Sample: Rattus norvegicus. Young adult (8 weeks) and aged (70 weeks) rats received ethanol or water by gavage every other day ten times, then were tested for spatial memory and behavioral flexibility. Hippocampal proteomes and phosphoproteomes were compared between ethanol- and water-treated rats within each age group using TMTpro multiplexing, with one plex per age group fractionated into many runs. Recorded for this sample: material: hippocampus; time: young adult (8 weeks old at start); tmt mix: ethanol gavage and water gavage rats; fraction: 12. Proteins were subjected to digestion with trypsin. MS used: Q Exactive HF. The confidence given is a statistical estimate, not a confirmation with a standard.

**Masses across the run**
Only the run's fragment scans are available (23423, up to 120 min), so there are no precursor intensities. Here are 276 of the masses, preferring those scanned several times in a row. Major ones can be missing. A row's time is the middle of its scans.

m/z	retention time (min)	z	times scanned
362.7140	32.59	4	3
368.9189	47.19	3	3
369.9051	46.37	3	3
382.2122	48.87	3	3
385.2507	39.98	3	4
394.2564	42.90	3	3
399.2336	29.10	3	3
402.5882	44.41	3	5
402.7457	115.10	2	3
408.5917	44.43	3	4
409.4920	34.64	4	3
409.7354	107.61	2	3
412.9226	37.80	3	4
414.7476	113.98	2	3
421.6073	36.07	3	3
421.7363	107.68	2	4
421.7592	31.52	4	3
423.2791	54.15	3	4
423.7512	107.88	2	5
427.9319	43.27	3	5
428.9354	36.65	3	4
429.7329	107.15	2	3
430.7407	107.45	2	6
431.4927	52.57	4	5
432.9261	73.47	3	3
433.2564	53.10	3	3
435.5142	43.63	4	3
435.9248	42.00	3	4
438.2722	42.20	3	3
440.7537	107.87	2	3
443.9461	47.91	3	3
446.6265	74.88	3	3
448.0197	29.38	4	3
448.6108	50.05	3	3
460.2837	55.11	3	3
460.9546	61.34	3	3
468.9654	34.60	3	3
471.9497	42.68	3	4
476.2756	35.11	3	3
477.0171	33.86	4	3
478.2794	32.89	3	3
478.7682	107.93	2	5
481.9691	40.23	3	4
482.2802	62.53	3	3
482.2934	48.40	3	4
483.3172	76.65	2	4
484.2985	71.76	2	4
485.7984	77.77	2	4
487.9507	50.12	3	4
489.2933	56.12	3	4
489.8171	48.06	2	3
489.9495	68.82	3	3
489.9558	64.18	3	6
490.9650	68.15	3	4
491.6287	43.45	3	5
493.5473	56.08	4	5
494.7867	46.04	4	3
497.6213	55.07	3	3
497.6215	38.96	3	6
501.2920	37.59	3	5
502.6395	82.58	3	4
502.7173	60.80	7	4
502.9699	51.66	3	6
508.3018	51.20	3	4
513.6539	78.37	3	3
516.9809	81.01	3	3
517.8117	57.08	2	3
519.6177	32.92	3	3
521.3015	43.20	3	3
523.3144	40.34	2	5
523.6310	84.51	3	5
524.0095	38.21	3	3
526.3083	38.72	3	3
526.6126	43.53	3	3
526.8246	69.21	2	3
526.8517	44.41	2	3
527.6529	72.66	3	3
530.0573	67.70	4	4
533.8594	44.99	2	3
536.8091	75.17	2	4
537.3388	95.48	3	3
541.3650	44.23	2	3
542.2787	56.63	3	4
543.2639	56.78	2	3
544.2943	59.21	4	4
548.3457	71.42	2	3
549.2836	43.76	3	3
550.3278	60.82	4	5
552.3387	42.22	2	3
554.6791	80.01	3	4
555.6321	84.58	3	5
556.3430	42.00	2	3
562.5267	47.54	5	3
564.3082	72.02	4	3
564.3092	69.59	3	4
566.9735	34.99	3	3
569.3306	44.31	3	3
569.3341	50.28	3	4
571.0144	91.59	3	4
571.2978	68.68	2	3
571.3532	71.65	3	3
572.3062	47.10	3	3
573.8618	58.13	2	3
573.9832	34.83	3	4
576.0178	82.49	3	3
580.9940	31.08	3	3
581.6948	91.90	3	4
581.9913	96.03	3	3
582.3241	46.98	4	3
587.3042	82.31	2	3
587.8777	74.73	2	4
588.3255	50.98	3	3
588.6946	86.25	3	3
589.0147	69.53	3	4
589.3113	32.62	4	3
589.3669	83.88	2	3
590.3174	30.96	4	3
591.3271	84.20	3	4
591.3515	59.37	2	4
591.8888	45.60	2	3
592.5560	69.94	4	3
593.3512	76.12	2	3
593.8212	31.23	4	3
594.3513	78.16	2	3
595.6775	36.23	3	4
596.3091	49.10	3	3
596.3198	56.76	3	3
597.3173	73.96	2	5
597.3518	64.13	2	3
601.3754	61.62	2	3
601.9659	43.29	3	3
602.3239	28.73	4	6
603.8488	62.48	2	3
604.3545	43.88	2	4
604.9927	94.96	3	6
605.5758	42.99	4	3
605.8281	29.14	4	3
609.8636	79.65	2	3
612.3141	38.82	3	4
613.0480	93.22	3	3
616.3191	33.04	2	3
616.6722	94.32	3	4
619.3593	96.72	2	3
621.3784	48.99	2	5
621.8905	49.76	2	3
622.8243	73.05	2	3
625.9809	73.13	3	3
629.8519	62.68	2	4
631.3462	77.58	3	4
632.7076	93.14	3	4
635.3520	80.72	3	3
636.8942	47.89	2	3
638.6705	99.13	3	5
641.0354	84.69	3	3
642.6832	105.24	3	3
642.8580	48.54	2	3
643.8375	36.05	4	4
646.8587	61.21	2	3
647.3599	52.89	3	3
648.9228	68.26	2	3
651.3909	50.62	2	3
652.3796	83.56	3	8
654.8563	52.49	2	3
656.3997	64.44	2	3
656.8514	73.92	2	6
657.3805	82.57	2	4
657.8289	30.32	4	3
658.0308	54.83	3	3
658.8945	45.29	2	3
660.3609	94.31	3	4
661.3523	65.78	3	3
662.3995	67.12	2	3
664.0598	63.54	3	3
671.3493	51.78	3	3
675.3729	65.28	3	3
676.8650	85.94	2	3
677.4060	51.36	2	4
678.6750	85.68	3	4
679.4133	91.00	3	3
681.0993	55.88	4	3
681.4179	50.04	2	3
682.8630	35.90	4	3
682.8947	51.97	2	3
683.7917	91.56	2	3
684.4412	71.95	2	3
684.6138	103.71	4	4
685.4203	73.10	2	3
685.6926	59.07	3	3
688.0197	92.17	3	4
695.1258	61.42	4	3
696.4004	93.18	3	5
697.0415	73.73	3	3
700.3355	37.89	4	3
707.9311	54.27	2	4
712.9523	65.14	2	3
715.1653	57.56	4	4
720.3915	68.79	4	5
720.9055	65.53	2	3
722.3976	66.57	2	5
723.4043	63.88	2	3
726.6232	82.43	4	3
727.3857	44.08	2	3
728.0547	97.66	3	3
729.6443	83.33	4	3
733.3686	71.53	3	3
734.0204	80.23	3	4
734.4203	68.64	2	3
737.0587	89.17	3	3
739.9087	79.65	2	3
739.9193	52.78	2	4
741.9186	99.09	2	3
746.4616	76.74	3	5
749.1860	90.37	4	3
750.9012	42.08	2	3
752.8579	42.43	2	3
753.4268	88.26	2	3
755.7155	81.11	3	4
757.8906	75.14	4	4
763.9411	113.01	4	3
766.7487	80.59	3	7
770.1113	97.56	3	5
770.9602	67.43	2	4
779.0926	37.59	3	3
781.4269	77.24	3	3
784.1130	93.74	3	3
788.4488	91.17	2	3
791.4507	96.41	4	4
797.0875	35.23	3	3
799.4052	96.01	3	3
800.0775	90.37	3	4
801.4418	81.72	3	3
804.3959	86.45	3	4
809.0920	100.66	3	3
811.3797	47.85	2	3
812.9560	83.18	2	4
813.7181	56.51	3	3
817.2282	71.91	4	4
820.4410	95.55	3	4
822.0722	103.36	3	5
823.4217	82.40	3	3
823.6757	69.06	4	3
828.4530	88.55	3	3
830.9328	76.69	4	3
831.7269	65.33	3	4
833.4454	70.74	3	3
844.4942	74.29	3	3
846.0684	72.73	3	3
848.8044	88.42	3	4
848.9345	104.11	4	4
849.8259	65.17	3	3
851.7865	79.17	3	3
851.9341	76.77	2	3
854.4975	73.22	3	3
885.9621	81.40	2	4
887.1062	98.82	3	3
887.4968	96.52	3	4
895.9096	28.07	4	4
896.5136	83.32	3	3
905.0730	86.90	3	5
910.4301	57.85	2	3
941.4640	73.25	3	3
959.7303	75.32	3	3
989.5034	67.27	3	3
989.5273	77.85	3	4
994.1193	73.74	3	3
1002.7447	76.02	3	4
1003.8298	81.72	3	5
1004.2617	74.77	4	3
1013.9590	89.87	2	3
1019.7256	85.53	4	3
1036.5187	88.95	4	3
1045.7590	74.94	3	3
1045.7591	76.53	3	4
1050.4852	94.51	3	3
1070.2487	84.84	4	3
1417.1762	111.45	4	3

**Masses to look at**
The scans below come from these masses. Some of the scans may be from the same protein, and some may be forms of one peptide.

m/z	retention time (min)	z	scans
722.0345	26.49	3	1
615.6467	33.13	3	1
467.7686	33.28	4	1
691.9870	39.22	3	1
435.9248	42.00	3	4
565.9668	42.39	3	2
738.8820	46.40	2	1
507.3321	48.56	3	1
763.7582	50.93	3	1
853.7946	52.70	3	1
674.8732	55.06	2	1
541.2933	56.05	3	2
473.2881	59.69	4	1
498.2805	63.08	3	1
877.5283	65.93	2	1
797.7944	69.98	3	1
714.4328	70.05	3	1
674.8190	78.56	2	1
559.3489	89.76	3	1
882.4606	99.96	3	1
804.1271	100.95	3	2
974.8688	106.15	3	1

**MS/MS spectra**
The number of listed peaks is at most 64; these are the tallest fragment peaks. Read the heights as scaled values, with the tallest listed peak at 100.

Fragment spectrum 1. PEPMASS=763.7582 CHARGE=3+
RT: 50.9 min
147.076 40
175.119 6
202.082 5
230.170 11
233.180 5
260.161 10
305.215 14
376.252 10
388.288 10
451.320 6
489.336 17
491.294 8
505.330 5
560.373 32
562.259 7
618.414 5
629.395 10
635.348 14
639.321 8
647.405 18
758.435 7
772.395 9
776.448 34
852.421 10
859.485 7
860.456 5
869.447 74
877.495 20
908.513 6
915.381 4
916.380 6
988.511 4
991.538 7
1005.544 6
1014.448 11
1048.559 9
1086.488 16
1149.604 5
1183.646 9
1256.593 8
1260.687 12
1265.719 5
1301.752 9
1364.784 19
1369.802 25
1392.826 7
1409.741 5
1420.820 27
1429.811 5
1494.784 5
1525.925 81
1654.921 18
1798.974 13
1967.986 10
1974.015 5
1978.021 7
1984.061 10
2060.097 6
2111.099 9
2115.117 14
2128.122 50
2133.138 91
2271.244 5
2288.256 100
Peptide: (+304.21)-WGSPQQK(+304.21)PPIGENSR
Confidence: secure
What each peak is: 175.119 = y(1) +R | 562.259 = y(5) | 772.395 = y(7) +PI | 869.447 = y(8) +P | 1301.752 = y(9) +K(+304.21) | 1429.811 = y(10) +Q | 1654.921 = y(12) +PQ | 1798.974 = y(14) +GS | 491.294 = b(1) +(+304.21)-W | 635.348 = b(3) +GS | 860.456 = b(5) +PQ | 988.511 = b(6) +Q | 1420.820 = b(7) +K(+304.21) | 852.421 = y(8)-17 | 1392.826 = a(7) | 305.215 = intact tag

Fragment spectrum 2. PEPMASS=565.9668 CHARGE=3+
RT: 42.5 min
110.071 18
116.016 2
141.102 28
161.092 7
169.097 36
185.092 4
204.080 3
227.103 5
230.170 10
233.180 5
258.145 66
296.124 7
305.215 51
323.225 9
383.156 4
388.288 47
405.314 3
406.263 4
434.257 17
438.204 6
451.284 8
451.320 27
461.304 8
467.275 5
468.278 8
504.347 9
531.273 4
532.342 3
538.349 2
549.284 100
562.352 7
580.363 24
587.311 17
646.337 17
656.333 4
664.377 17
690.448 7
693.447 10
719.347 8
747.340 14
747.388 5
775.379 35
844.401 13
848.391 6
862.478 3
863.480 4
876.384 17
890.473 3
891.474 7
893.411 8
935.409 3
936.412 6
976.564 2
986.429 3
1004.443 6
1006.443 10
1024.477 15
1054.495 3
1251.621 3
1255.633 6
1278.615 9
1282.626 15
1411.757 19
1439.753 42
Peptide: (+304.21)-EDPEC(+57.02)AK(+304.21)PAA
Confidence: secure
What each peak is: 161.092 = y(2) +AA | 258.145 = y(3) +P | 690.448 = y(4) +K(+304.21) | 434.257 = b(1) +(+304.21)-E | 549.284 = b(2) +D | 646.337 = b(3) +P | 775.379 = b(4) +E | 935.409 = b(5) +C(+57.02) | 1006.443 = b(6) +A | 531.273 = b(2)-18 | 406.263 = a(1) | 747.388 = a(4) | 664.377 = internal C(+57.02)AK(+304.21) | 890.473 = internal PEC(+57.02)AK(+304.21) | 305.215 = intact tag

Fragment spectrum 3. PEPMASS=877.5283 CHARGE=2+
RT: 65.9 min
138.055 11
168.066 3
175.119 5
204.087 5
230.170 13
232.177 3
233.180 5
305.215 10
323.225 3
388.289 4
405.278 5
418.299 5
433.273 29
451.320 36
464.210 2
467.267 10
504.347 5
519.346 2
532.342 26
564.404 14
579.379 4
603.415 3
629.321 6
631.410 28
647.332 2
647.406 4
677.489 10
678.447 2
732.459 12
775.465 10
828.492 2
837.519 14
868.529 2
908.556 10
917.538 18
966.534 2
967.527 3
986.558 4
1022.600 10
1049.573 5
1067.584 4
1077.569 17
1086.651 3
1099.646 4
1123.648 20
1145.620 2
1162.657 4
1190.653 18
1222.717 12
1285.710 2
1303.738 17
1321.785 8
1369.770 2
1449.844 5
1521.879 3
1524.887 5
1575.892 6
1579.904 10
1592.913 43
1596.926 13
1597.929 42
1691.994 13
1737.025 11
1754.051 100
Peptide: (+304.21)-QVVTNAC(+57.02)LIK(+304.21)
Confidence: secure
What each peak is: 451.320 = y(1) +K(+304.21) | 564.404 = y(2) +I | 677.489 = y(3) +L | 837.519 = y(4) +C(+57.02) | 908.556 = y(5) +A | 1022.600 = y(6) +N | 1123.648 = y(7) +T | 1222.717 = y(8) +V | 1321.785 = y(9) +V | 433.273 = b(1) +(+304.21)-Q | 532.342 = b(2) +V | 631.410 = b(3) +V | 732.459 = b(4) +T | 917.538 = b(6) +NA | 1077.569 = b(7) +C(+57.02) | 1190.653 = b(8) +L | 1303.738 = b(9) +I | 828.492 = b(5)-18 | 405.278 = a(1) | 504.347 = a(2) | 603.415 = a(3) | 1049.573 = a(7) | 1162.657 = a(8) | 868.529 = precursor-18(2+) | 1754.051 = precursor | 305.215 = intact tag

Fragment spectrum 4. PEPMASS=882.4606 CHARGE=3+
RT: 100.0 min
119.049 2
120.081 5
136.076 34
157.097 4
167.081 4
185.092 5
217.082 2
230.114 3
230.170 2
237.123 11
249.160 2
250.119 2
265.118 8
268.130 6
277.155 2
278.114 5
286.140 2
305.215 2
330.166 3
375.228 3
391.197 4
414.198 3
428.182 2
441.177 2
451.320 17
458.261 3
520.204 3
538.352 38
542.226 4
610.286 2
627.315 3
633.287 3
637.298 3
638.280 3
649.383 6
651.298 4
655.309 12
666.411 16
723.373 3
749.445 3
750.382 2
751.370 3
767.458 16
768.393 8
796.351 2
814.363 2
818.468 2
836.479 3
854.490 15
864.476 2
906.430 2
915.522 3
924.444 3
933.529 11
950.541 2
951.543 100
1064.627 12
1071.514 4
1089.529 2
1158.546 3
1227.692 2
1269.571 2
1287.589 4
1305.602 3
Peptide: TYYNLISSFSELYLPSTQSK(+304.21)
Confidence: secure
What each peak is: 451.320 = y(1) +K(+304.21) | 538.352 = y(2) +S | 666.411 = y(3) +Q | 767.458 = y(4) +T | 854.490 = y(5) +S | 951.543 = y(6) +P | 1064.627 = y(7) +L | 1227.692 = y(8) +Y | 265.118 = b(2) +TY | 428.182 = b(3) +Y | 542.226 = b(4) +N | 655.309 = b(5) +L | 768.393 = b(6) +I | 1089.529 = b(9) +SSF | 1305.602 = b(11) +SE | 649.383 = y(3)-17 | 749.445 = y(4)-18 | 375.228 = y(4)-18(2+) | 836.479 = y(5)-18 | 933.529 = y(6)-18 | 637.298 = b(5)-18 | 638.280 = b(5)-17 | 750.382 = b(6)-18 | 751.370 = b(6)-17 | 924.444 = b(8)-18 | 1071.514 = b(9)-18 | 1158.546 = b(10)-18 | 1287.589 = b(11)-18 | 237.123 = a(2) | 627.315 = a(5) | 157.097 = internal PS-28 | 167.081 = internal PS-18 | 185.092 = internal PS | 217.082 = internal SE | 230.114 = internal TQ | 249.160 = internal LY-28 | 250.119 = internal YN-28 | 268.130 = internal PST-18 | 277.155 = internal LY | 278.114 = internal YN | 286.140 = internal PST | 330.166 = internal SEL | 391.197 = internal YNL | 414.198 = internal PSTQ | 441.177 = internal YYN | 120.081 = F immonium | 136.076 = Y immonium | 305.215 = intact tag

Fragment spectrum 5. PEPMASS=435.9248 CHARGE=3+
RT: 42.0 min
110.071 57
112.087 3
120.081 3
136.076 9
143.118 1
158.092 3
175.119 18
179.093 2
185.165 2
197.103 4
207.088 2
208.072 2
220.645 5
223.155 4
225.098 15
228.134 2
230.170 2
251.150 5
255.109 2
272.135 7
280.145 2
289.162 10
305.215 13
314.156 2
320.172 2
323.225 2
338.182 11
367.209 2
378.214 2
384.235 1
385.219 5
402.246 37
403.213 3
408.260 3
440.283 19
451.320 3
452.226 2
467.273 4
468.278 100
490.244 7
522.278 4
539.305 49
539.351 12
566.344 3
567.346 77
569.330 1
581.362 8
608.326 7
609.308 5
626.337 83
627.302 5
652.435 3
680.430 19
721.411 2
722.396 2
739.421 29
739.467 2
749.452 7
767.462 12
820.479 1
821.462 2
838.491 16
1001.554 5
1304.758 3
Peptide: (+304.21)-YVISHLNR
Confidence: secure
What each peak is: 175.119 = y(1) +R | 289.162 = y(2) +N | 402.246 = y(3) +L | 539.305 = y(4) +H | 626.337 = y(5) +S | 739.421 = y(6) +I | 838.491 = y(7) +V | 468.278 = b(1) +(+304.21)-Y | 567.346 = b(2) +V | 680.430 = b(3) +I | 767.462 = b(4) +S | 158.092 = y(1)-17 | 272.135 = y(2)-17 | 384.235 = y(3)-18 | 385.219 = y(3)-17 | 522.278 = y(4)-17 | 608.326 = y(5)-18 | 609.308 = y(5)-17 | 721.411 = y(6)-18 | 722.396 = y(6)-17 | 820.479 = y(7)-18 | 821.462 = y(7)-17 | 749.452 = b(4)-18 | 440.283 = a(1) | 539.351 = a(2) | 652.435 = a(3) | 739.467 = a(4) | 197.103 = internal SH-28 | 207.088 = internal SH-18 | 223.155 = internal HL-28 | 225.098 = internal SH | 228.134 = internal LN | 251.150 = internal HL | 320.172 = internal ISH-18 | 338.182 = internal ISH | 452.226 = internal SHLN | 110.071 = H immonium | 112.087 = R-17 immonium | 136.076 = Y immonium | 305.215 = intact tag

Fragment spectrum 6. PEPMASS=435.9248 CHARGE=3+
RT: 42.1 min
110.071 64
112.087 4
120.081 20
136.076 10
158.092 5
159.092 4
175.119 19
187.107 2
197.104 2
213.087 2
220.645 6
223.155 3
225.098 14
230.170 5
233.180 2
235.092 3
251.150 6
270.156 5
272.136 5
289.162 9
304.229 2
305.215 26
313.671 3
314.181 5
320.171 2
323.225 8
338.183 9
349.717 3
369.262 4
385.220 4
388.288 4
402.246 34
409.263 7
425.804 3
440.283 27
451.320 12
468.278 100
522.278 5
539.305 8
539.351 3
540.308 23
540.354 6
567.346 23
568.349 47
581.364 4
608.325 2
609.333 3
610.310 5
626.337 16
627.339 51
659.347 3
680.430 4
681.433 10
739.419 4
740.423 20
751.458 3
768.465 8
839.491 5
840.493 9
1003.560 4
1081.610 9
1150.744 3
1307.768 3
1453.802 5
Same precursor as scan 5 and at about the same time. Shared peaks include that scan's b(2), b(3), y(1), y(2), y(3), y(4), y(5) and y(6).
Peptide: (+304.21)-YVISHLNR
Confidence: secure
What each peak is: 175.119 = y(1) +R | 289.162 = y(2) +N | 402.246 = y(3) +L | 539.305 = y(4) +H | 270.156 = y(4)(2+) | 626.337 = y(5) +S | 313.671 = y(5)(2+) | 739.419 = y(6) +I | 468.278 = b(1) +(+304.21)-Y | 567.346 = b(2) +V | 680.430 = b(3) +I | 158.092 = y(1)-17 | 272.136 = y(2)-17 | 385.220 = y(3)-17 | 522.278 = y(4)-17 | 608.325 = y(5)-18 | 440.283 = a(1) | 539.351 = a(2) | 197.104 = internal SH-28 | 223.155 = internal HL-28 | 225.098 = internal SH | 251.150 = internal HL | 320.171 = internal ISH-18 | 338.183 = internal ISH | 110.071 = H immonium | 112.087 = R-17 immonium | 136.076 = Y immonium | 305.215 = intact tag

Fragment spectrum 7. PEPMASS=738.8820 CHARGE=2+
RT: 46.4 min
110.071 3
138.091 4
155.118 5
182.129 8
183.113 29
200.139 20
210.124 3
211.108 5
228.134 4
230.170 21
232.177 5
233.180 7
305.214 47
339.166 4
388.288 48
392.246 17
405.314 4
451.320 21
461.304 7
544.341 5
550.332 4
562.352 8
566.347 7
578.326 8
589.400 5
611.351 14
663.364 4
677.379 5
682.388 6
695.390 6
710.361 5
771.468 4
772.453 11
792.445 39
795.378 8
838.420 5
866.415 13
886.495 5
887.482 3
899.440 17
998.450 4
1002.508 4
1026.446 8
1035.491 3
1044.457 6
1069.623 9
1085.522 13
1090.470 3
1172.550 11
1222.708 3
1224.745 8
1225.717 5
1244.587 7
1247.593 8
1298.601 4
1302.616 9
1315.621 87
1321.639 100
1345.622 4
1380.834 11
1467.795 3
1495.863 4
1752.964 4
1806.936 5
Peptide: (+304.21)-SWC(+57.02)GAC(+57.02)K(+304.21)
Confidence: secure
What each peak is: 451.320 = y(1) +K(+304.21) | 611.351 = y(2) +C(+57.02) | 682.388 = y(3) +A | 899.440 = y(5) +C(+57.02)G | 1085.522 = y(6) +W | 392.246 = b(1) +(+304.21)-S | 578.326 = b(2) +W | 795.378 = b(4) +C(+57.02)G | 866.415 = b(5) +A | 1026.446 = b(6) +C(+57.02) | 550.332 = a(2) | 710.361 = a(3) | 838.420 = a(5) | 998.450 = a(6) | 305.214 = intact tag

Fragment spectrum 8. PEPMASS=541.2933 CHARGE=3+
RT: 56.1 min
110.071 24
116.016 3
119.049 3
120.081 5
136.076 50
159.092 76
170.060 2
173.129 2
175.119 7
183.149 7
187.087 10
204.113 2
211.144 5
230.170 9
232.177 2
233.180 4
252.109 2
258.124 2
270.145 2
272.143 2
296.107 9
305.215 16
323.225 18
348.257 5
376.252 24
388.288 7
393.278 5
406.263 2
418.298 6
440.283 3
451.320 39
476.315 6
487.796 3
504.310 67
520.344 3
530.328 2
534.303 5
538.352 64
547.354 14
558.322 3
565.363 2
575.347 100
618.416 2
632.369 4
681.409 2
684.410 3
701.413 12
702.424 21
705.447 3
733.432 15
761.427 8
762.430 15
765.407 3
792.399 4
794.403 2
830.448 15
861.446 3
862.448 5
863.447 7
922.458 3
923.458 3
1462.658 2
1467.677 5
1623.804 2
Peptide: (+304.21)-AQAWC(+57.02)YSK(+304.21)
Confidence: secure
What each peak is: 451.320 = y(1) +K(+304.21) | 538.352 = y(2) +S | 701.413 = y(3) +Y | 861.446 = y(4) +C(+57.02) | 376.252 = b(1) +(+304.21)-A | 504.310 = b(2) +Q | 575.347 = b(3) +A | 761.427 = b(4) +W | 520.344 = y(2)-18 | 558.322 = b(3)-17 | 348.257 = a(1) | 476.315 = a(2) | 547.354 = a(3) | 733.432 = a(4) | 258.124 = internal AW | 136.076 = Y immonium | 159.092 = W immonium | 305.215 = intact tag

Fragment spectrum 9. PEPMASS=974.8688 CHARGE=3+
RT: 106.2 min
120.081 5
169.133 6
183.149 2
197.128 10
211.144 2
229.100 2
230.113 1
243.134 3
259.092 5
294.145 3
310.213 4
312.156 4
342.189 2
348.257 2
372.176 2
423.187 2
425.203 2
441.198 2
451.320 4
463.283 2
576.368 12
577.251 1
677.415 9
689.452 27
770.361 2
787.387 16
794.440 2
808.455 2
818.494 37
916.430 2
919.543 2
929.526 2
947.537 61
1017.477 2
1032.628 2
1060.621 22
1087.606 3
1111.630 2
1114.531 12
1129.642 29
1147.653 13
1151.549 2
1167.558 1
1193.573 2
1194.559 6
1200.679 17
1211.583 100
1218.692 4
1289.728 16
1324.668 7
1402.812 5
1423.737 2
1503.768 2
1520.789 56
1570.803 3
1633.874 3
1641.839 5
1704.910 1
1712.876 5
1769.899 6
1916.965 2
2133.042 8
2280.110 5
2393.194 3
Peptide: (+304.21)-ASILEEISAALPVLPPTEPLGGC(+57.02)QR
Confidence: secure
What each peak is: 577.251 = y(5) | 787.387 = y(7) +PL | 916.430 = y(8) +E | 1017.477 = y(9) +T | 1114.531 = y(10) +P | 1211.583 = y(11) +P | 1324.668 = y(12) +L | 1423.737 = y(13) +V | 1520.789 = y(14) +P | 1633.874 = y(15) +L | 1704.910 = y(16) +A | 463.283 = b(2) +(+304.21)-AS | 576.368 = b(3) +I | 689.452 = b(4) +L | 818.494 = b(5) +E | 947.537 = b(6) +E | 1060.621 = b(7) +I | 1147.653 = b(8) +S | 1218.692 = b(9) +A | 1289.728 = b(10) +A | 1402.812 = b(11) +L | 770.361 = y(7)-17 | 1193.573 = y(11)-18 | 1194.559 = y(11)-17 | 1503.768 = y(14)-17 | 929.526 = b(6)-18 | 1129.642 = b(8)-18 | 1200.679 = b(9)-18 | 348.257 = a(1) | 919.543 = a(6) | 1032.628 = a(7) | 169.133 = internal PV-28 | 183.149 = internal LP-28 | 197.128 = internal PV | 211.144 = internal LP | 230.113 = internal SAA | 243.134 = internal LE | 259.092 = internal EE | 310.213 = internal LPV | 372.176 = internal LEE | 425.203 = internal PPTE

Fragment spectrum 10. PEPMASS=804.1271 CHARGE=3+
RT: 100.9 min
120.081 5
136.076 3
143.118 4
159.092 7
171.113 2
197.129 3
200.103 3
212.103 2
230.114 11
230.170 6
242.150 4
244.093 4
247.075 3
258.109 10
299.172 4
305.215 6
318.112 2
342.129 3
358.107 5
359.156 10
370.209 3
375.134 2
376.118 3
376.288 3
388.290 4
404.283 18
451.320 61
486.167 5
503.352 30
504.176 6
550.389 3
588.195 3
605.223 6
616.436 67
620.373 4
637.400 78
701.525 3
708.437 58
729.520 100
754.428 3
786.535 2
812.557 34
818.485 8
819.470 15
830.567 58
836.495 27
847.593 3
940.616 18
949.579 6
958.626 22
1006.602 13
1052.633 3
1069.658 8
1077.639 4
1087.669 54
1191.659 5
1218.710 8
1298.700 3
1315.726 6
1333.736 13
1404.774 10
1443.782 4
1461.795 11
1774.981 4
Peptide: (+304.21)-VVLLTQEMDAGLQAWK(+304.21)
Confidence: secure
What each peak is: 451.320 = y(1) +K(+304.21) | 637.400 = y(2) +W | 708.437 = y(3) +A | 836.495 = y(4) +Q | 949.579 = y(5) +L | 1006.602 = y(6) +G | 1077.639 = y(7) +A | 404.283 = b(1) +(+304.21)-V | 503.352 = b(2) +V | 616.436 = b(3) +L | 729.520 = b(4) +L | 830.567 = b(5) +T | 958.626 = b(6) +Q | 1087.669 = b(7) +E | 1218.710 = b(8) +M | 1333.736 = b(9) +D | 1404.774 = b(10) +A | 1461.795 = b(11) +G | 620.373 = y(2)-17 | 818.485 = y(4)-18 | 819.470 = y(4)-17 | 812.557 = b(5)-18 | 940.616 = b(6)-18 | 1069.658 = b(7)-18 | 1315.726 = b(9)-18 | 1443.782 = b(11)-18 | 376.288 = a(1) | 701.525 = a(4) | 143.118 = internal GL-28 | 171.113 = internal GL | 200.103 = internal QA | 212.103 = internal TQ-18 | 230.114 = internal TQ | 242.150 = internal LQ | 244.093 = internal DAG | 247.075 = internal MD | 258.109 = internal QE | 299.172 = internal GLQ | 318.112 = internal MDA | 358.107 = internal EMD-18 | 359.156 = internal TQE | 370.209 = internal AGLQ | 375.134 = internal MDAG | 376.118 = internal EMD | 504.176 = internal QEMD | 159.092 = W immonium | 305.215 = intact tag

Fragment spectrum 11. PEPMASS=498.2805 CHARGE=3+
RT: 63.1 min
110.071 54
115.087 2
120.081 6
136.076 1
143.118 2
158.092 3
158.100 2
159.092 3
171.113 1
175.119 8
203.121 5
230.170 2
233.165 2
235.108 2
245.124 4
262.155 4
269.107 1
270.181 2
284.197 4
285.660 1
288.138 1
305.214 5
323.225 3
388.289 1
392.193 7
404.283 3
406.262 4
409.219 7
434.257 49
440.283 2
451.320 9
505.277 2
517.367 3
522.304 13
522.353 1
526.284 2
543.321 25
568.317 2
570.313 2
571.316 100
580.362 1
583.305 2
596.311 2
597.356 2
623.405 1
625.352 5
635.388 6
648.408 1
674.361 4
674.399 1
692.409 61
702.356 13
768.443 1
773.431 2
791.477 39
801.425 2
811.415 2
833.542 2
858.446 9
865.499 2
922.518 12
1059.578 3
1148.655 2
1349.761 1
Peptide: (+304.21)-EHMVGIIFSR
Confidence: secure
What each peak is: 175.119 = y(1) +R | 262.155 = y(2) +S | 409.219 = y(3) +F | 522.304 = y(4) +I | 635.388 = y(5) +I | 692.409 = y(6) +G | 791.477 = y(7) +V | 922.518 = y(8) +M | 1059.578 = y(9) +H | 434.257 = b(1) +(+304.21)-E | 571.316 = b(2) +H | 702.356 = b(3) +M | 801.425 = b(4) +V | 858.446 = b(5) +G | 158.092 = y(1)-17 | 245.124 = y(2)-17 | 392.193 = y(3)-17 | 505.277 = y(4)-17 | 674.399 = y(6)-18 | 406.262 = a(1) | 543.321 = a(2) | 674.361 = a(3) | 773.431 = a(4) | 143.118 = internal GI-28 | 171.113 = internal GI | 235.108 = internal FS | 269.107 = internal HM | 270.181 = internal VGI | 284.197 = internal GII | 288.138 = internal MVG | 110.071 = H immonium | 120.081 = F immonium | 305.214 = intact tag

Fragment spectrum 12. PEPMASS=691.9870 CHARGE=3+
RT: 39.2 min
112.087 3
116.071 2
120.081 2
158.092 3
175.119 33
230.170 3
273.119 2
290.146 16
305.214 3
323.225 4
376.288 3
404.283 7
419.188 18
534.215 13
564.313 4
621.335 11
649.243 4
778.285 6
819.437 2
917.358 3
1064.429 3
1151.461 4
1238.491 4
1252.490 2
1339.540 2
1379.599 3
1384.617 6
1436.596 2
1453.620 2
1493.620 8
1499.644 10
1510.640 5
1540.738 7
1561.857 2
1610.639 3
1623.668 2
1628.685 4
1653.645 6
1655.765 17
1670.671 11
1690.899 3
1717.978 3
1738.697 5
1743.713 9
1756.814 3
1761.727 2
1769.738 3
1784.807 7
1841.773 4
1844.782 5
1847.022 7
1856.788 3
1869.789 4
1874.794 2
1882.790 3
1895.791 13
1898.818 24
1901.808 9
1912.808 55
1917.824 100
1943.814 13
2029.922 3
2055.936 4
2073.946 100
Peptide: (+304.21)-VC(+57.02)GPTSSFREDDEDR
Confidence: secure
What each peak is: 175.119 = y(1) +R | 290.146 = y(2) +D | 419.188 = y(3) +E | 534.215 = y(4) +D | 649.243 = y(5) +D | 778.285 = y(6) +E | 1453.620 = y(12) | 1510.640 = y(13) +G | 1670.671 = y(14) +C(+57.02) | 404.283 = b(1) +(+304.21)-V | 564.313 = b(2) +C(+57.02) | 621.335 = b(3) +G | 819.437 = b(5) +PT | 1540.738 = b(11) | 1655.765 = b(12) +D | 1784.807 = b(13) +E | 158.092 = y(1)-17 | 273.119 = y(2)-17 | 917.358 = y(7)-17 | 1064.429 = y(8)-17 | 1151.461 = y(9)-17 | 1238.491 = y(10)-17 | 1339.540 = y(11)-17 | 1436.596 = y(12)-17 | 1493.620 = y(13)-17 | 1653.645 = y(14)-17 | 376.288 = a(1) | 1756.814 = a(13) | 2073.946 = precursor | 112.087 = R-17 immonium | 120.081 = F immonium | 305.214 = intact tag

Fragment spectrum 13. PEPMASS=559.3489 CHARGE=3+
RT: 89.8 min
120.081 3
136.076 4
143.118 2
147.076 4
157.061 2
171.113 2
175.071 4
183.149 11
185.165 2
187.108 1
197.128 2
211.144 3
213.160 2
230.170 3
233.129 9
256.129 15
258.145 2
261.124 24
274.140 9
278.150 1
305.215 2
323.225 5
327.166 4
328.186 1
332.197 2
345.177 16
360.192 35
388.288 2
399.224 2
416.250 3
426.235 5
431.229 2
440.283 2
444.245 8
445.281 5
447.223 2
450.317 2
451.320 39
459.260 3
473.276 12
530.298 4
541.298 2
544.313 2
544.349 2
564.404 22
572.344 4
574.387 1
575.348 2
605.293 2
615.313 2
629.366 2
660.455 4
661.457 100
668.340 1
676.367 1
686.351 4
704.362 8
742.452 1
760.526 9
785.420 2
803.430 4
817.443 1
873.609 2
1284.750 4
Peptide: SSVAVPYVIVPLK(+304.21)
Confidence: secure
What each peak is: 451.320 = y(1) +K(+304.21) | 564.404 = y(2) +L | 661.457 = y(3) +P | 760.526 = y(4) +V | 873.609 = y(5) +I | 175.071 = b(2) +SS | 274.140 = b(3) +V | 345.177 = b(4) +A | 444.245 = b(5) +V | 541.298 = b(6) +P | 704.362 = b(7) +Y | 803.430 = b(8) +V | 157.061 = b(2)-18 | 256.129 = b(3)-18 | 327.166 = b(4)-18 | 426.235 = b(5)-18 | 686.351 = b(7)-18 | 785.420 = b(8)-18 | 147.076 = a(2) | 416.250 = a(5) | 676.367 = a(7) | 143.118 = internal VA-28 | 171.113 = internal VA | 183.149 = internal PL-28 | 185.165 = internal VI-28 | 187.108 = internal SV | 197.128 = internal VP | 211.144 = internal PL | 213.160 = internal VI | 233.129 = internal PY-28 | 258.145 = internal SVA | 261.124 = internal PY | 360.192 = internal VPY | 431.229 = internal AVPY | 459.260 = internal VPYV | 473.276 = internal PYVI | 572.344 = internal PYVIV | 136.076 = Y immonium | 305.215 = intact tag

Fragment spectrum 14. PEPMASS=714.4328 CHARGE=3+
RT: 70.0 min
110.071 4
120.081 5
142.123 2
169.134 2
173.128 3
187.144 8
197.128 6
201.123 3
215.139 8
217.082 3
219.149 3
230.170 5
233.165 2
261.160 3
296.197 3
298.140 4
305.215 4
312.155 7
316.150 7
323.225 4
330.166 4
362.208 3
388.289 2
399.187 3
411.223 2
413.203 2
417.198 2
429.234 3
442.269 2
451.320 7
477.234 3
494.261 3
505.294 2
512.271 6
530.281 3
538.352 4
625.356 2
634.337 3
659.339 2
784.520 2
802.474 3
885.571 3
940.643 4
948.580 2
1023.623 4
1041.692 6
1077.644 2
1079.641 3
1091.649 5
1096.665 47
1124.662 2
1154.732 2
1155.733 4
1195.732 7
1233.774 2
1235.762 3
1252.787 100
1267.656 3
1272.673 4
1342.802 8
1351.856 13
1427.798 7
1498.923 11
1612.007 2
Peptide: LTVDTIFVPNTGK(+304.21)K(+304.21)
Confidence: secure
What each peak is: 451.320 = y(1) +K(+304.21) | 940.643 = y(3) +GK(+304.21) | 1041.692 = y(4) +T | 1155.733 = y(5) +N | 1252.787 = y(6) +P | 1351.856 = y(7) +V | 1498.923 = y(8) +F | 1612.007 = y(9) +I | 215.139 = b(2) +LT | 429.234 = b(4) +VD | 530.281 = b(5) +T | 1235.762 = y(6)-17 | 197.128 = b(2)-18 | 296.197 = b(3)-18 | 411.223 = b(4)-18 | 512.271 = b(5)-18 | 625.356 = b(6)-18 | 187.144 = a(2) | 173.128 = internal TV-28 | 201.123 = internal TV | 217.082 = internal DT | 233.165 = internal IF-28 | 261.160 = internal IF | 298.140 = internal TVD-18 | 312.155 = internal DTI-18 | 316.150 = internal TVD | 330.166 = internal DTI | 362.208 = internal TIF | 417.198 = internal TVDT | 477.234 = internal DTIF | 802.474 = internal PNTGK(+304.21) | 120.081 = F immonium | 305.215 = intact tag

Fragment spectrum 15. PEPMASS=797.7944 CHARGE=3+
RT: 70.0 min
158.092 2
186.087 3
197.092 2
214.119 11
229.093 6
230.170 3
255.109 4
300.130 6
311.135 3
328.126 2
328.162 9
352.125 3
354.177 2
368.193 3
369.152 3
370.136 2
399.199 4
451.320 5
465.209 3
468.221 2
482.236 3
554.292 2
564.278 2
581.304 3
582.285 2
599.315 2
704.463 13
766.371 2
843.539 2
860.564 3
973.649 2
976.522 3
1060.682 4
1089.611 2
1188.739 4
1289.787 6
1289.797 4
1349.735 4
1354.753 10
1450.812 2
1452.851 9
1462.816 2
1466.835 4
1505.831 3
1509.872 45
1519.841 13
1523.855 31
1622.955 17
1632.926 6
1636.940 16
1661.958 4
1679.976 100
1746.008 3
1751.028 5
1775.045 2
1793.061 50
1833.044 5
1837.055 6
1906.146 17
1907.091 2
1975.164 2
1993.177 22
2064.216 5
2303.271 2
Peptide: VNNASLIGLGYTQSLRPGVK(+304.21)
Confidence: secure
What each peak is: 451.320 = y(1) +K(+304.21) | 704.463 = y(4) +PGV | 860.564 = y(5) +R | 973.649 = y(6) +L | 1060.682 = y(7) +S | 1188.739 = y(8) +Q | 1289.787 = y(9) +T | 1452.851 = y(10) +Y | 1509.872 = y(11) +G | 1622.955 = y(12) +L | 1679.976 = y(13) +G | 1793.061 = y(14) +I | 1906.146 = y(15) +L | 1993.177 = y(16) +S | 2064.216 = y(17) +A | 214.119 = b(2) +VN | 328.162 = b(3) +N | 399.199 = b(4) +A | 599.315 = b(6) +SL | 843.539 = y(5)-17 | 1661.958 = y(13)-18 | 1775.045 = y(14)-18 | 1975.164 = y(16)-18 | 197.092 = b(2)-17 | 311.135 = b(3)-17 | 468.221 = b(5)-18 | 581.304 = b(6)-18 | 582.285 = b(6)-17 | 158.092 = internal NA-28 | 186.087 = internal NA | 229.093 = internal NN | 300.130 = internal NNA

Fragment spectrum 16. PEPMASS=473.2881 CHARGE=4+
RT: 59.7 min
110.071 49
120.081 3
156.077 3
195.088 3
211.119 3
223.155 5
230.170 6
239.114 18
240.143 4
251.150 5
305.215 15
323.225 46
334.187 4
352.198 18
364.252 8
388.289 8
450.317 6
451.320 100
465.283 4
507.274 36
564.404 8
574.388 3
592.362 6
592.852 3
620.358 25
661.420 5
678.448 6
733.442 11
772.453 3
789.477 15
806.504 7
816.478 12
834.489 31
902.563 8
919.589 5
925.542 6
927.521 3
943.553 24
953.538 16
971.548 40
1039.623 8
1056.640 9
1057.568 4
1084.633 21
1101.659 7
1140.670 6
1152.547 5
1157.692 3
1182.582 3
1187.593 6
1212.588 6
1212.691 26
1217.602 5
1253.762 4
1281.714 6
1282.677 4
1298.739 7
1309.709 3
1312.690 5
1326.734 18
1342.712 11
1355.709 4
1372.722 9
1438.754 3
Peptide: (+304.21)-DSLLTHIQNLK(+304.21)
Confidence: secure
What each peak is: 451.320 = y(1) +K(+304.21) | 564.404 = y(2) +L | 678.448 = y(3) +N | 806.504 = y(4) +Q | 919.589 = y(5) +I | 1056.640 = y(6) +H | 1157.692 = y(7) +T | 507.274 = b(2) +(+304.21)-DS | 620.358 = b(3) +L | 733.442 = b(4) +L | 834.489 = b(5) +T | 971.548 = b(6) +H | 1084.633 = b(7) +I | 1212.691 = b(8) +Q | 1326.734 = b(9) +N | 661.420 = y(3)-17 | 789.477 = y(4)-17 | 902.563 = y(5)-17 | 1039.623 = y(6)-17 | 1140.670 = y(7)-17 | 1253.762 = y(8)-17 | 816.478 = b(5)-18 | 953.538 = b(6)-18 | 1309.709 = b(9)-17 | 592.362 = a(3) | 943.553 = a(6) | 1298.739 = a(9) | 211.119 = internal TH-28 | 223.155 = internal HI-28 | 239.114 = internal TH | 251.150 = internal HI | 334.187 = internal LTH-18 | 352.198 = internal LTH | 465.283 = internal LLTH | 110.071 = H immonium | 305.215 = intact tag

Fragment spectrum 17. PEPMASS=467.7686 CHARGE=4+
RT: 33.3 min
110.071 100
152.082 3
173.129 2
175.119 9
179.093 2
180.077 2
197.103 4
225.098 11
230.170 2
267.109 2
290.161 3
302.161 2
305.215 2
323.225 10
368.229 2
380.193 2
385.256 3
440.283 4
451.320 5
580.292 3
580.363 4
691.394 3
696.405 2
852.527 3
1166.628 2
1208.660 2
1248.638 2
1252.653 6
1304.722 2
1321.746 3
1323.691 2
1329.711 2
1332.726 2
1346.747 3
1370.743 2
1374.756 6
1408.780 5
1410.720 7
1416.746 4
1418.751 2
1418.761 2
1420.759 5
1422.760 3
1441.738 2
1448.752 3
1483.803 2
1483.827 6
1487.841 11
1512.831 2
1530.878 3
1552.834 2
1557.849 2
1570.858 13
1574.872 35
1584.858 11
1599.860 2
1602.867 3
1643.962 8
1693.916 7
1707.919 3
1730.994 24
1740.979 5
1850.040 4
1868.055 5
Peptide: unidentified

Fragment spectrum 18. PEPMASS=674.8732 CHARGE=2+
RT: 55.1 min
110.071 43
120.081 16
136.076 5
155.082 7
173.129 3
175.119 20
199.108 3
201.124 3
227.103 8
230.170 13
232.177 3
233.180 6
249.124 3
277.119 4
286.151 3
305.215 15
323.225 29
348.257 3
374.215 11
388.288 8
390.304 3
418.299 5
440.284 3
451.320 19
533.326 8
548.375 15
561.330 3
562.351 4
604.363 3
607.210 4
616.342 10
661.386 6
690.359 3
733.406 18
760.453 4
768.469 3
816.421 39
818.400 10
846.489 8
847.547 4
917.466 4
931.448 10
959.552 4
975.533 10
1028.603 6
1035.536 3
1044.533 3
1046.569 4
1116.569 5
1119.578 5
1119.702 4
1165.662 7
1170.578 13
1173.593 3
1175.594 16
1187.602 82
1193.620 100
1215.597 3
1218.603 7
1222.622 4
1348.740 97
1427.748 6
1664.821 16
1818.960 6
Peptide: (+304.21)-LDAELEAQR
Confidence: secure
What each peak is: 175.119 = y(1) +R | 374.215 = y(3) +AQ | 616.342 = y(5) +LE | 816.421 = y(7) +AE | 931.448 = y(8) +D | 418.299 = b(1) +(+304.21)-L | 533.326 = b(2) +D | 604.363 = b(3) +A | 733.406 = b(4) +E | 846.489 = b(5) +L | 975.533 = b(6) +E | 1046.569 = b(7) +A | 286.151 = y(2)-17 | 390.304 = a(1) | 1348.740 = precursor | 305.215 = intact tag

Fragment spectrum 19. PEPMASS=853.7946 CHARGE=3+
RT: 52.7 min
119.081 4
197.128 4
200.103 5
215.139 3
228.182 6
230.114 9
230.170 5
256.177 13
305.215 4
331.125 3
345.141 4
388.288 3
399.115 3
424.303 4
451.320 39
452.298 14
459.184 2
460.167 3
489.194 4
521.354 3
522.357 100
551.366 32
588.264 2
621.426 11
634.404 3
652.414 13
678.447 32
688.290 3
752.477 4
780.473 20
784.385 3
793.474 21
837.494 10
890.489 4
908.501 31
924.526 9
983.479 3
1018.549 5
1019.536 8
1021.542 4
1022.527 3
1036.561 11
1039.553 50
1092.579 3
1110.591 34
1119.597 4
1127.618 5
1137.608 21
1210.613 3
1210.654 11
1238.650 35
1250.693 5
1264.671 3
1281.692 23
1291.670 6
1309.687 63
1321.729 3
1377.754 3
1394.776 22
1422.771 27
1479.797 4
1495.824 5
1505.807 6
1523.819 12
Peptide: RVPVVTQGSDAQALTQDDGVAK(+304.21)
Confidence: secure
What each peak is: 451.320 = y(1) +K(+304.21) | 522.357 = y(2) +A | 621.426 = y(3) +V | 678.447 = y(4) +G | 793.474 = y(5) +D | 908.501 = y(6) +D | 1036.561 = y(7) +Q | 1137.608 = y(8) +T | 1250.693 = y(9) +L | 1321.729 = y(10) +A | 256.177 = b(2) +RV | 452.298 = b(4) +PV | 551.366 = b(5) +V | 652.414 = b(6) +T | 780.473 = b(7) +Q | 837.494 = b(8) +G | 924.526 = b(9) +S | 1039.553 = b(10) +D | 1110.591 = b(11) +A | 1238.650 = b(12) +Q | 1309.687 = b(13) +A | 1422.771 = b(14) +L | 1523.819 = b(15) +T | 890.489 = y(6)-18 | 1018.549 = y(7)-18 | 1019.536 = y(7)-17 | 1119.597 = y(8)-18 | 634.404 = b(6)-18 | 1021.542 = b(10)-18 | 1022.527 = b(10)-17 | 1092.579 = b(11)-18 | 1291.670 = b(13)-18 | 1505.807 = b(15)-18 | 228.182 = a(2) | 424.303 = a(4) | 752.477 = a(7) | 1210.654 = a(12) | 1281.692 = a(13) | 1394.776 = a(14) | 1495.824 = a(15) | 197.128 = internal VP | 200.103 = internal AQ | 215.139 = internal LT | 230.114 = internal TQ | 331.125 = internal GSDA | 345.141 = internal TQD | 460.167 = internal TQDD | 305.215 = intact tag

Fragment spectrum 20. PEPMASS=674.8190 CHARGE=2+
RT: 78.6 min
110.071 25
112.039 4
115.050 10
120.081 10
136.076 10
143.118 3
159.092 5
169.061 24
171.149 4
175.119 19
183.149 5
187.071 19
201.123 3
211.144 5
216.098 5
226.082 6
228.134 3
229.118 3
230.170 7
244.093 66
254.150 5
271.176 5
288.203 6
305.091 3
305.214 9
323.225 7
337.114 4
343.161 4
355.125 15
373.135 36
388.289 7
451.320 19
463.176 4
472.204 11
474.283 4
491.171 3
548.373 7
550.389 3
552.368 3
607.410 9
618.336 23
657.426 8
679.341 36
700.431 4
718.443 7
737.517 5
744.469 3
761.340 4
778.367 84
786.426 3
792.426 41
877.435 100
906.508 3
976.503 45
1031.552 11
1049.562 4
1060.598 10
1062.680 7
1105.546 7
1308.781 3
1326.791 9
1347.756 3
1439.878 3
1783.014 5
Peptide: (+42.01)-SGGEVVC(+57.02)SGWLR
Confidence: secure
What each peak is: 175.119 = y(1) +R | 288.203 = y(2) +L | 474.283 = y(3) +W | 618.336 = y(5) +SG | 778.367 = y(6) +C(+57.02) | 877.435 = y(7) +V | 976.503 = y(8) +V | 1105.546 = y(9) +E | 187.071 = b(2) +(+42.01)-SG | 244.093 = b(3) +G | 373.135 = b(4) +E | 472.204 = b(5) +V | 271.176 = y(2)-17 | 761.340 = y(6)-17 | 169.061 = b(2)-18 | 226.082 = b(3)-18 | 355.125 = b(4)-18 | 216.098 = a(3) | 115.050 = internal GG | 201.123 = internal EV-28 | 229.118 = internal EV | 305.091 = internal C(+57.02)SG | 343.161 = internal GGEV | 491.171 = internal C(+57.02)SGW | 159.092 = W immonium

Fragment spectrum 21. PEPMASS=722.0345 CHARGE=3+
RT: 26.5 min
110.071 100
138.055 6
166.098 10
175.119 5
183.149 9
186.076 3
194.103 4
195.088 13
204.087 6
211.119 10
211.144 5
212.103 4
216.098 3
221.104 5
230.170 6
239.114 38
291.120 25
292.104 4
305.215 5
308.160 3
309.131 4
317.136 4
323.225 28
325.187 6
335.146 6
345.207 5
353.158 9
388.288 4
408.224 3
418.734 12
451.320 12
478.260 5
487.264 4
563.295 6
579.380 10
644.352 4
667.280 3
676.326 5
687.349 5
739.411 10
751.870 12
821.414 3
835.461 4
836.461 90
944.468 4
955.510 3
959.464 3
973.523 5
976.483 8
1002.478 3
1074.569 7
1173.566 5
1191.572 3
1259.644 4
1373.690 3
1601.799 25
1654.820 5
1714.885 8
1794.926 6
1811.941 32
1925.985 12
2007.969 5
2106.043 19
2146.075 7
Peptide: HTNPIVENGQTHPC(+57.02)QK(+304.21)
Confidence: secure
What each peak is: 451.320 = y(1) +K(+304.21) | 579.380 = y(2) +Q | 739.411 = y(3) +C(+57.02) | 836.461 = y(4) +P | 418.734 = y(4)(2+) | 973.523 = y(5) +H | 487.264 = y(5)(2+) | 1074.569 = y(6) +T | 1259.644 = y(8) +GQ | 1373.690 = y(9) +N | 687.349 = y(9)(2+) | 751.870 = y(10)(2+) +E | 1601.799 = y(11) +V | 1714.885 = y(12) +I | 1811.941 = y(13) +P | 1925.985 = y(14) +N | 239.114 = b(2) +HT | 353.158 = b(3) +N | 563.295 = b(5) +PI | 1191.572 = b(11) | 1794.926 = y(13)-17 | 221.104 = b(2)-18 | 335.146 = b(3)-18 | 644.352 = b(6)-18 | 1173.566 = b(11)-18 | 211.119 = a(2) | 183.149 = internal PI-28 | 211.144 = internal PI | 212.103 = internal NP | 216.098 = internal TN | 325.187 = internal NPI | 110.071 = H immonium | 305.215 = intact tag

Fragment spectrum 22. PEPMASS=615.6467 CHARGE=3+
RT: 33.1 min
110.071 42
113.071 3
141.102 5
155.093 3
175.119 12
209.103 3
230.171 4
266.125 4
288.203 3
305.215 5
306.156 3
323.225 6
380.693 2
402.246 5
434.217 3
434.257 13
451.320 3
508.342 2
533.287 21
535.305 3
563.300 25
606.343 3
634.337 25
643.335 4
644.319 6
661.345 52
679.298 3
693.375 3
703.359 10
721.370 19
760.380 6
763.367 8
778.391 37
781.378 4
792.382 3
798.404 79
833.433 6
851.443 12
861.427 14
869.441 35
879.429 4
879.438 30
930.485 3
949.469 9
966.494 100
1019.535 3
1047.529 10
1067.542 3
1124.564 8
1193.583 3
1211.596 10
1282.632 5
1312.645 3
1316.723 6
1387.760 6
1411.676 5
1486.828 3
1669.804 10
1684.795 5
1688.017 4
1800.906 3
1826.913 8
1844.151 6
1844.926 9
Peptide: (+304.21)-EEASGTPAHQMNLR
Confidence: secure
What each peak is: 175.119 = y(1) +R | 288.203 = y(2) +L | 402.246 = y(3) +N | 533.287 = y(4) +M | 661.345 = y(5) +Q | 798.404 = y(6) +H | 869.441 = y(7) +A | 966.494 = y(8) +P | 1067.542 = y(9) +T | 1124.564 = y(10) +G | 1211.596 = y(11) +S | 1282.632 = y(12) +A | 1411.676 = y(13) +E | 434.257 = b(1) +(+304.21)-E | 563.300 = b(2) +E | 634.337 = b(3) +A | 721.370 = b(4) +S | 778.391 = b(5) +G | 879.438 = b(6) +T | 1047.529 = b(8) +PA | 1312.645 = b(10) +HQ | 644.319 = y(5)-17 | 781.378 = y(6)-17 | 949.469 = y(8)-17 | 1193.583 = y(11)-18 | 703.359 = b(4)-18 | 760.380 = b(5)-18 | 861.427 = b(6)-18 | 535.305 = a(2) | 606.343 = a(3) | 693.375 = a(4) | 851.443 = a(6) | 1019.535 = a(8) | 1844.926 = precursor | 209.103 = internal AH | 266.125 = internal HQ | 306.156 = internal PAH | 434.217 = internal PAHQ | 679.298 = internal PAHQMN | 110.071 = H immonium | 305.215 = intact tag

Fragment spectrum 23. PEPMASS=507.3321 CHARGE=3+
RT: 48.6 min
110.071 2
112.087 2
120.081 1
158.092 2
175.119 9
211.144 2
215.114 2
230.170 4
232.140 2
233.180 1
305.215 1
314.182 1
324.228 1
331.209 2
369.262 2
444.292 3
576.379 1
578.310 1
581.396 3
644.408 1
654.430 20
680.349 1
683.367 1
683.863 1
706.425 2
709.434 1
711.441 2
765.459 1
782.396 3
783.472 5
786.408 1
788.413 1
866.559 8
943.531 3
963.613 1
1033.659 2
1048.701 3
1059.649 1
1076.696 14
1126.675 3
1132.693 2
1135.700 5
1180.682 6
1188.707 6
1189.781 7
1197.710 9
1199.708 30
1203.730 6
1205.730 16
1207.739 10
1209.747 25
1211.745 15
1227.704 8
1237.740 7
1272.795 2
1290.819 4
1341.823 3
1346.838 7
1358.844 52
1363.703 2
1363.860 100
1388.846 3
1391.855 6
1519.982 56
Peptide: (+304.21)-K(+304.21)EPLIVGR
Confidence: secure
What each peak is: 175.119 = y(1) +R | 232.140 = y(2) +G | 331.209 = y(3) +V | 444.292 = y(4) +I | 654.430 = y(6) +PL | 783.472 = y(7) +E | 369.262 = b(1)(2+) +(+304.21)-K(+304.21) | 866.559 = b(2) +E | 963.613 = b(3) +P | 1076.696 = b(4) +L | 1189.781 = b(5) +I | 158.092 = y(1)-17 | 215.114 = y(2)-17 | 314.182 = y(3)-17 | 765.459 = y(7)-18 | 1048.701 = a(4) | 1519.982 = precursor | 112.087 = R-17 immonium | 305.215 = intact tag

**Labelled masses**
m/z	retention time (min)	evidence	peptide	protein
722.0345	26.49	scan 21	HTNPIVENGQTHPC(+57.02)QK(+304.21)	Tnpo3
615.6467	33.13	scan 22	(+304.21)-EEASGTPAHQMNLR	Fermt2
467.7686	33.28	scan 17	not assigned	-
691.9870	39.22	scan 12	(+304.21)-VC(+57.02)GPTSSFREDDEDR	Ddhd1
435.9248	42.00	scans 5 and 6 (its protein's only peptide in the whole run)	(+304.21)-YVISHLNR	Arhgap35 (rests on one peptide)
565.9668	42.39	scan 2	(+304.21)-EDPEC(+57.02)AK(+304.21)PAA	C3
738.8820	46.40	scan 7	(+304.21)-SWC(+57.02)GAC(+57.02)K(+304.21)	Txndc12
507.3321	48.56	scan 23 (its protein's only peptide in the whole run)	(+304.21)-K(+304.21)EPLIVGR	Cars2 (rests on one peptide)
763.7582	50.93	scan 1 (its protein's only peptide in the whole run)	(+304.21)-WGSPQQK(+304.21)PPIGENSR	Gab2 (rests on one peptide)
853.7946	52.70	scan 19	RVPVVTQGSDAQALTQDDGVAK(+304.21)	C3
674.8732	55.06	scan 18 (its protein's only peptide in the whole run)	(+304.21)-LDAELEAQR	Synm (rests on one peptide)
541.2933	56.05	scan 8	(+304.21)-AQAWC(+57.02)YSK(+304.21)	Rab7a
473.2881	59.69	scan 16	(+304.21)-DSLLTHIQNLK(+304.21)	Tnpo3
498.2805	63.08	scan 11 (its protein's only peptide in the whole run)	(+304.21)-EHMVGIIFSR	Mycbp2 (rests on one peptide)
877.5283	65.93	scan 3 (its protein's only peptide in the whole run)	(+304.21)-QVVTNAC(+57.02)LIK(+304.21)	Prmt8 (rests on one peptide)
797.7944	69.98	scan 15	VNNASLIGLGYTQSLRPGVK(+304.21)	Vdac3
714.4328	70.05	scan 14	LTVDTIFVPNTGK(+304.21)K(+304.21)	Vdac3
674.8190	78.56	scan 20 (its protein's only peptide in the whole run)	(+42.01)-SGGEVVC(+57.02)SGWLR	Gab1 (rests on one peptide)
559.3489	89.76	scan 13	SSVAVPYVIVPLK(+304.21)	C3
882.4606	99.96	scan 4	TYYNLISSFSELYLPSTQSK(+304.21)	Enoph1
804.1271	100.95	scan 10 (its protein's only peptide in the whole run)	(+304.21)-VVLLTQEMDAGLQAWK(+304.21)	Mrpl52 (rests on one peptide)
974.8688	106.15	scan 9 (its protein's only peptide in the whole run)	(+304.21)-ASILEEISAALPVLPPTEPLGGC(+57.02)QR	Mprip (rests on one peptide)

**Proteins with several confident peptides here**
- Scans 2, 13 and 19: 3 peptides of Complement C3 (C3, P01026). These scans cover residues 386-407, 657-666 and 892-904 of its 1663 residues.
- Scans 14 and 15: 2 peptides of Non-selective voltage-gated ion channel VDAC3 (Vdac3, Q9R1Z0). These scans cover residues 97-110 and 237-256 of its 283 residues.
- Scans 16 and 21: 2 peptides of Transportin 3 (Tnpo3, D4AAM0). These scans cover residues 88-98 and 621-636 of its 923 residues.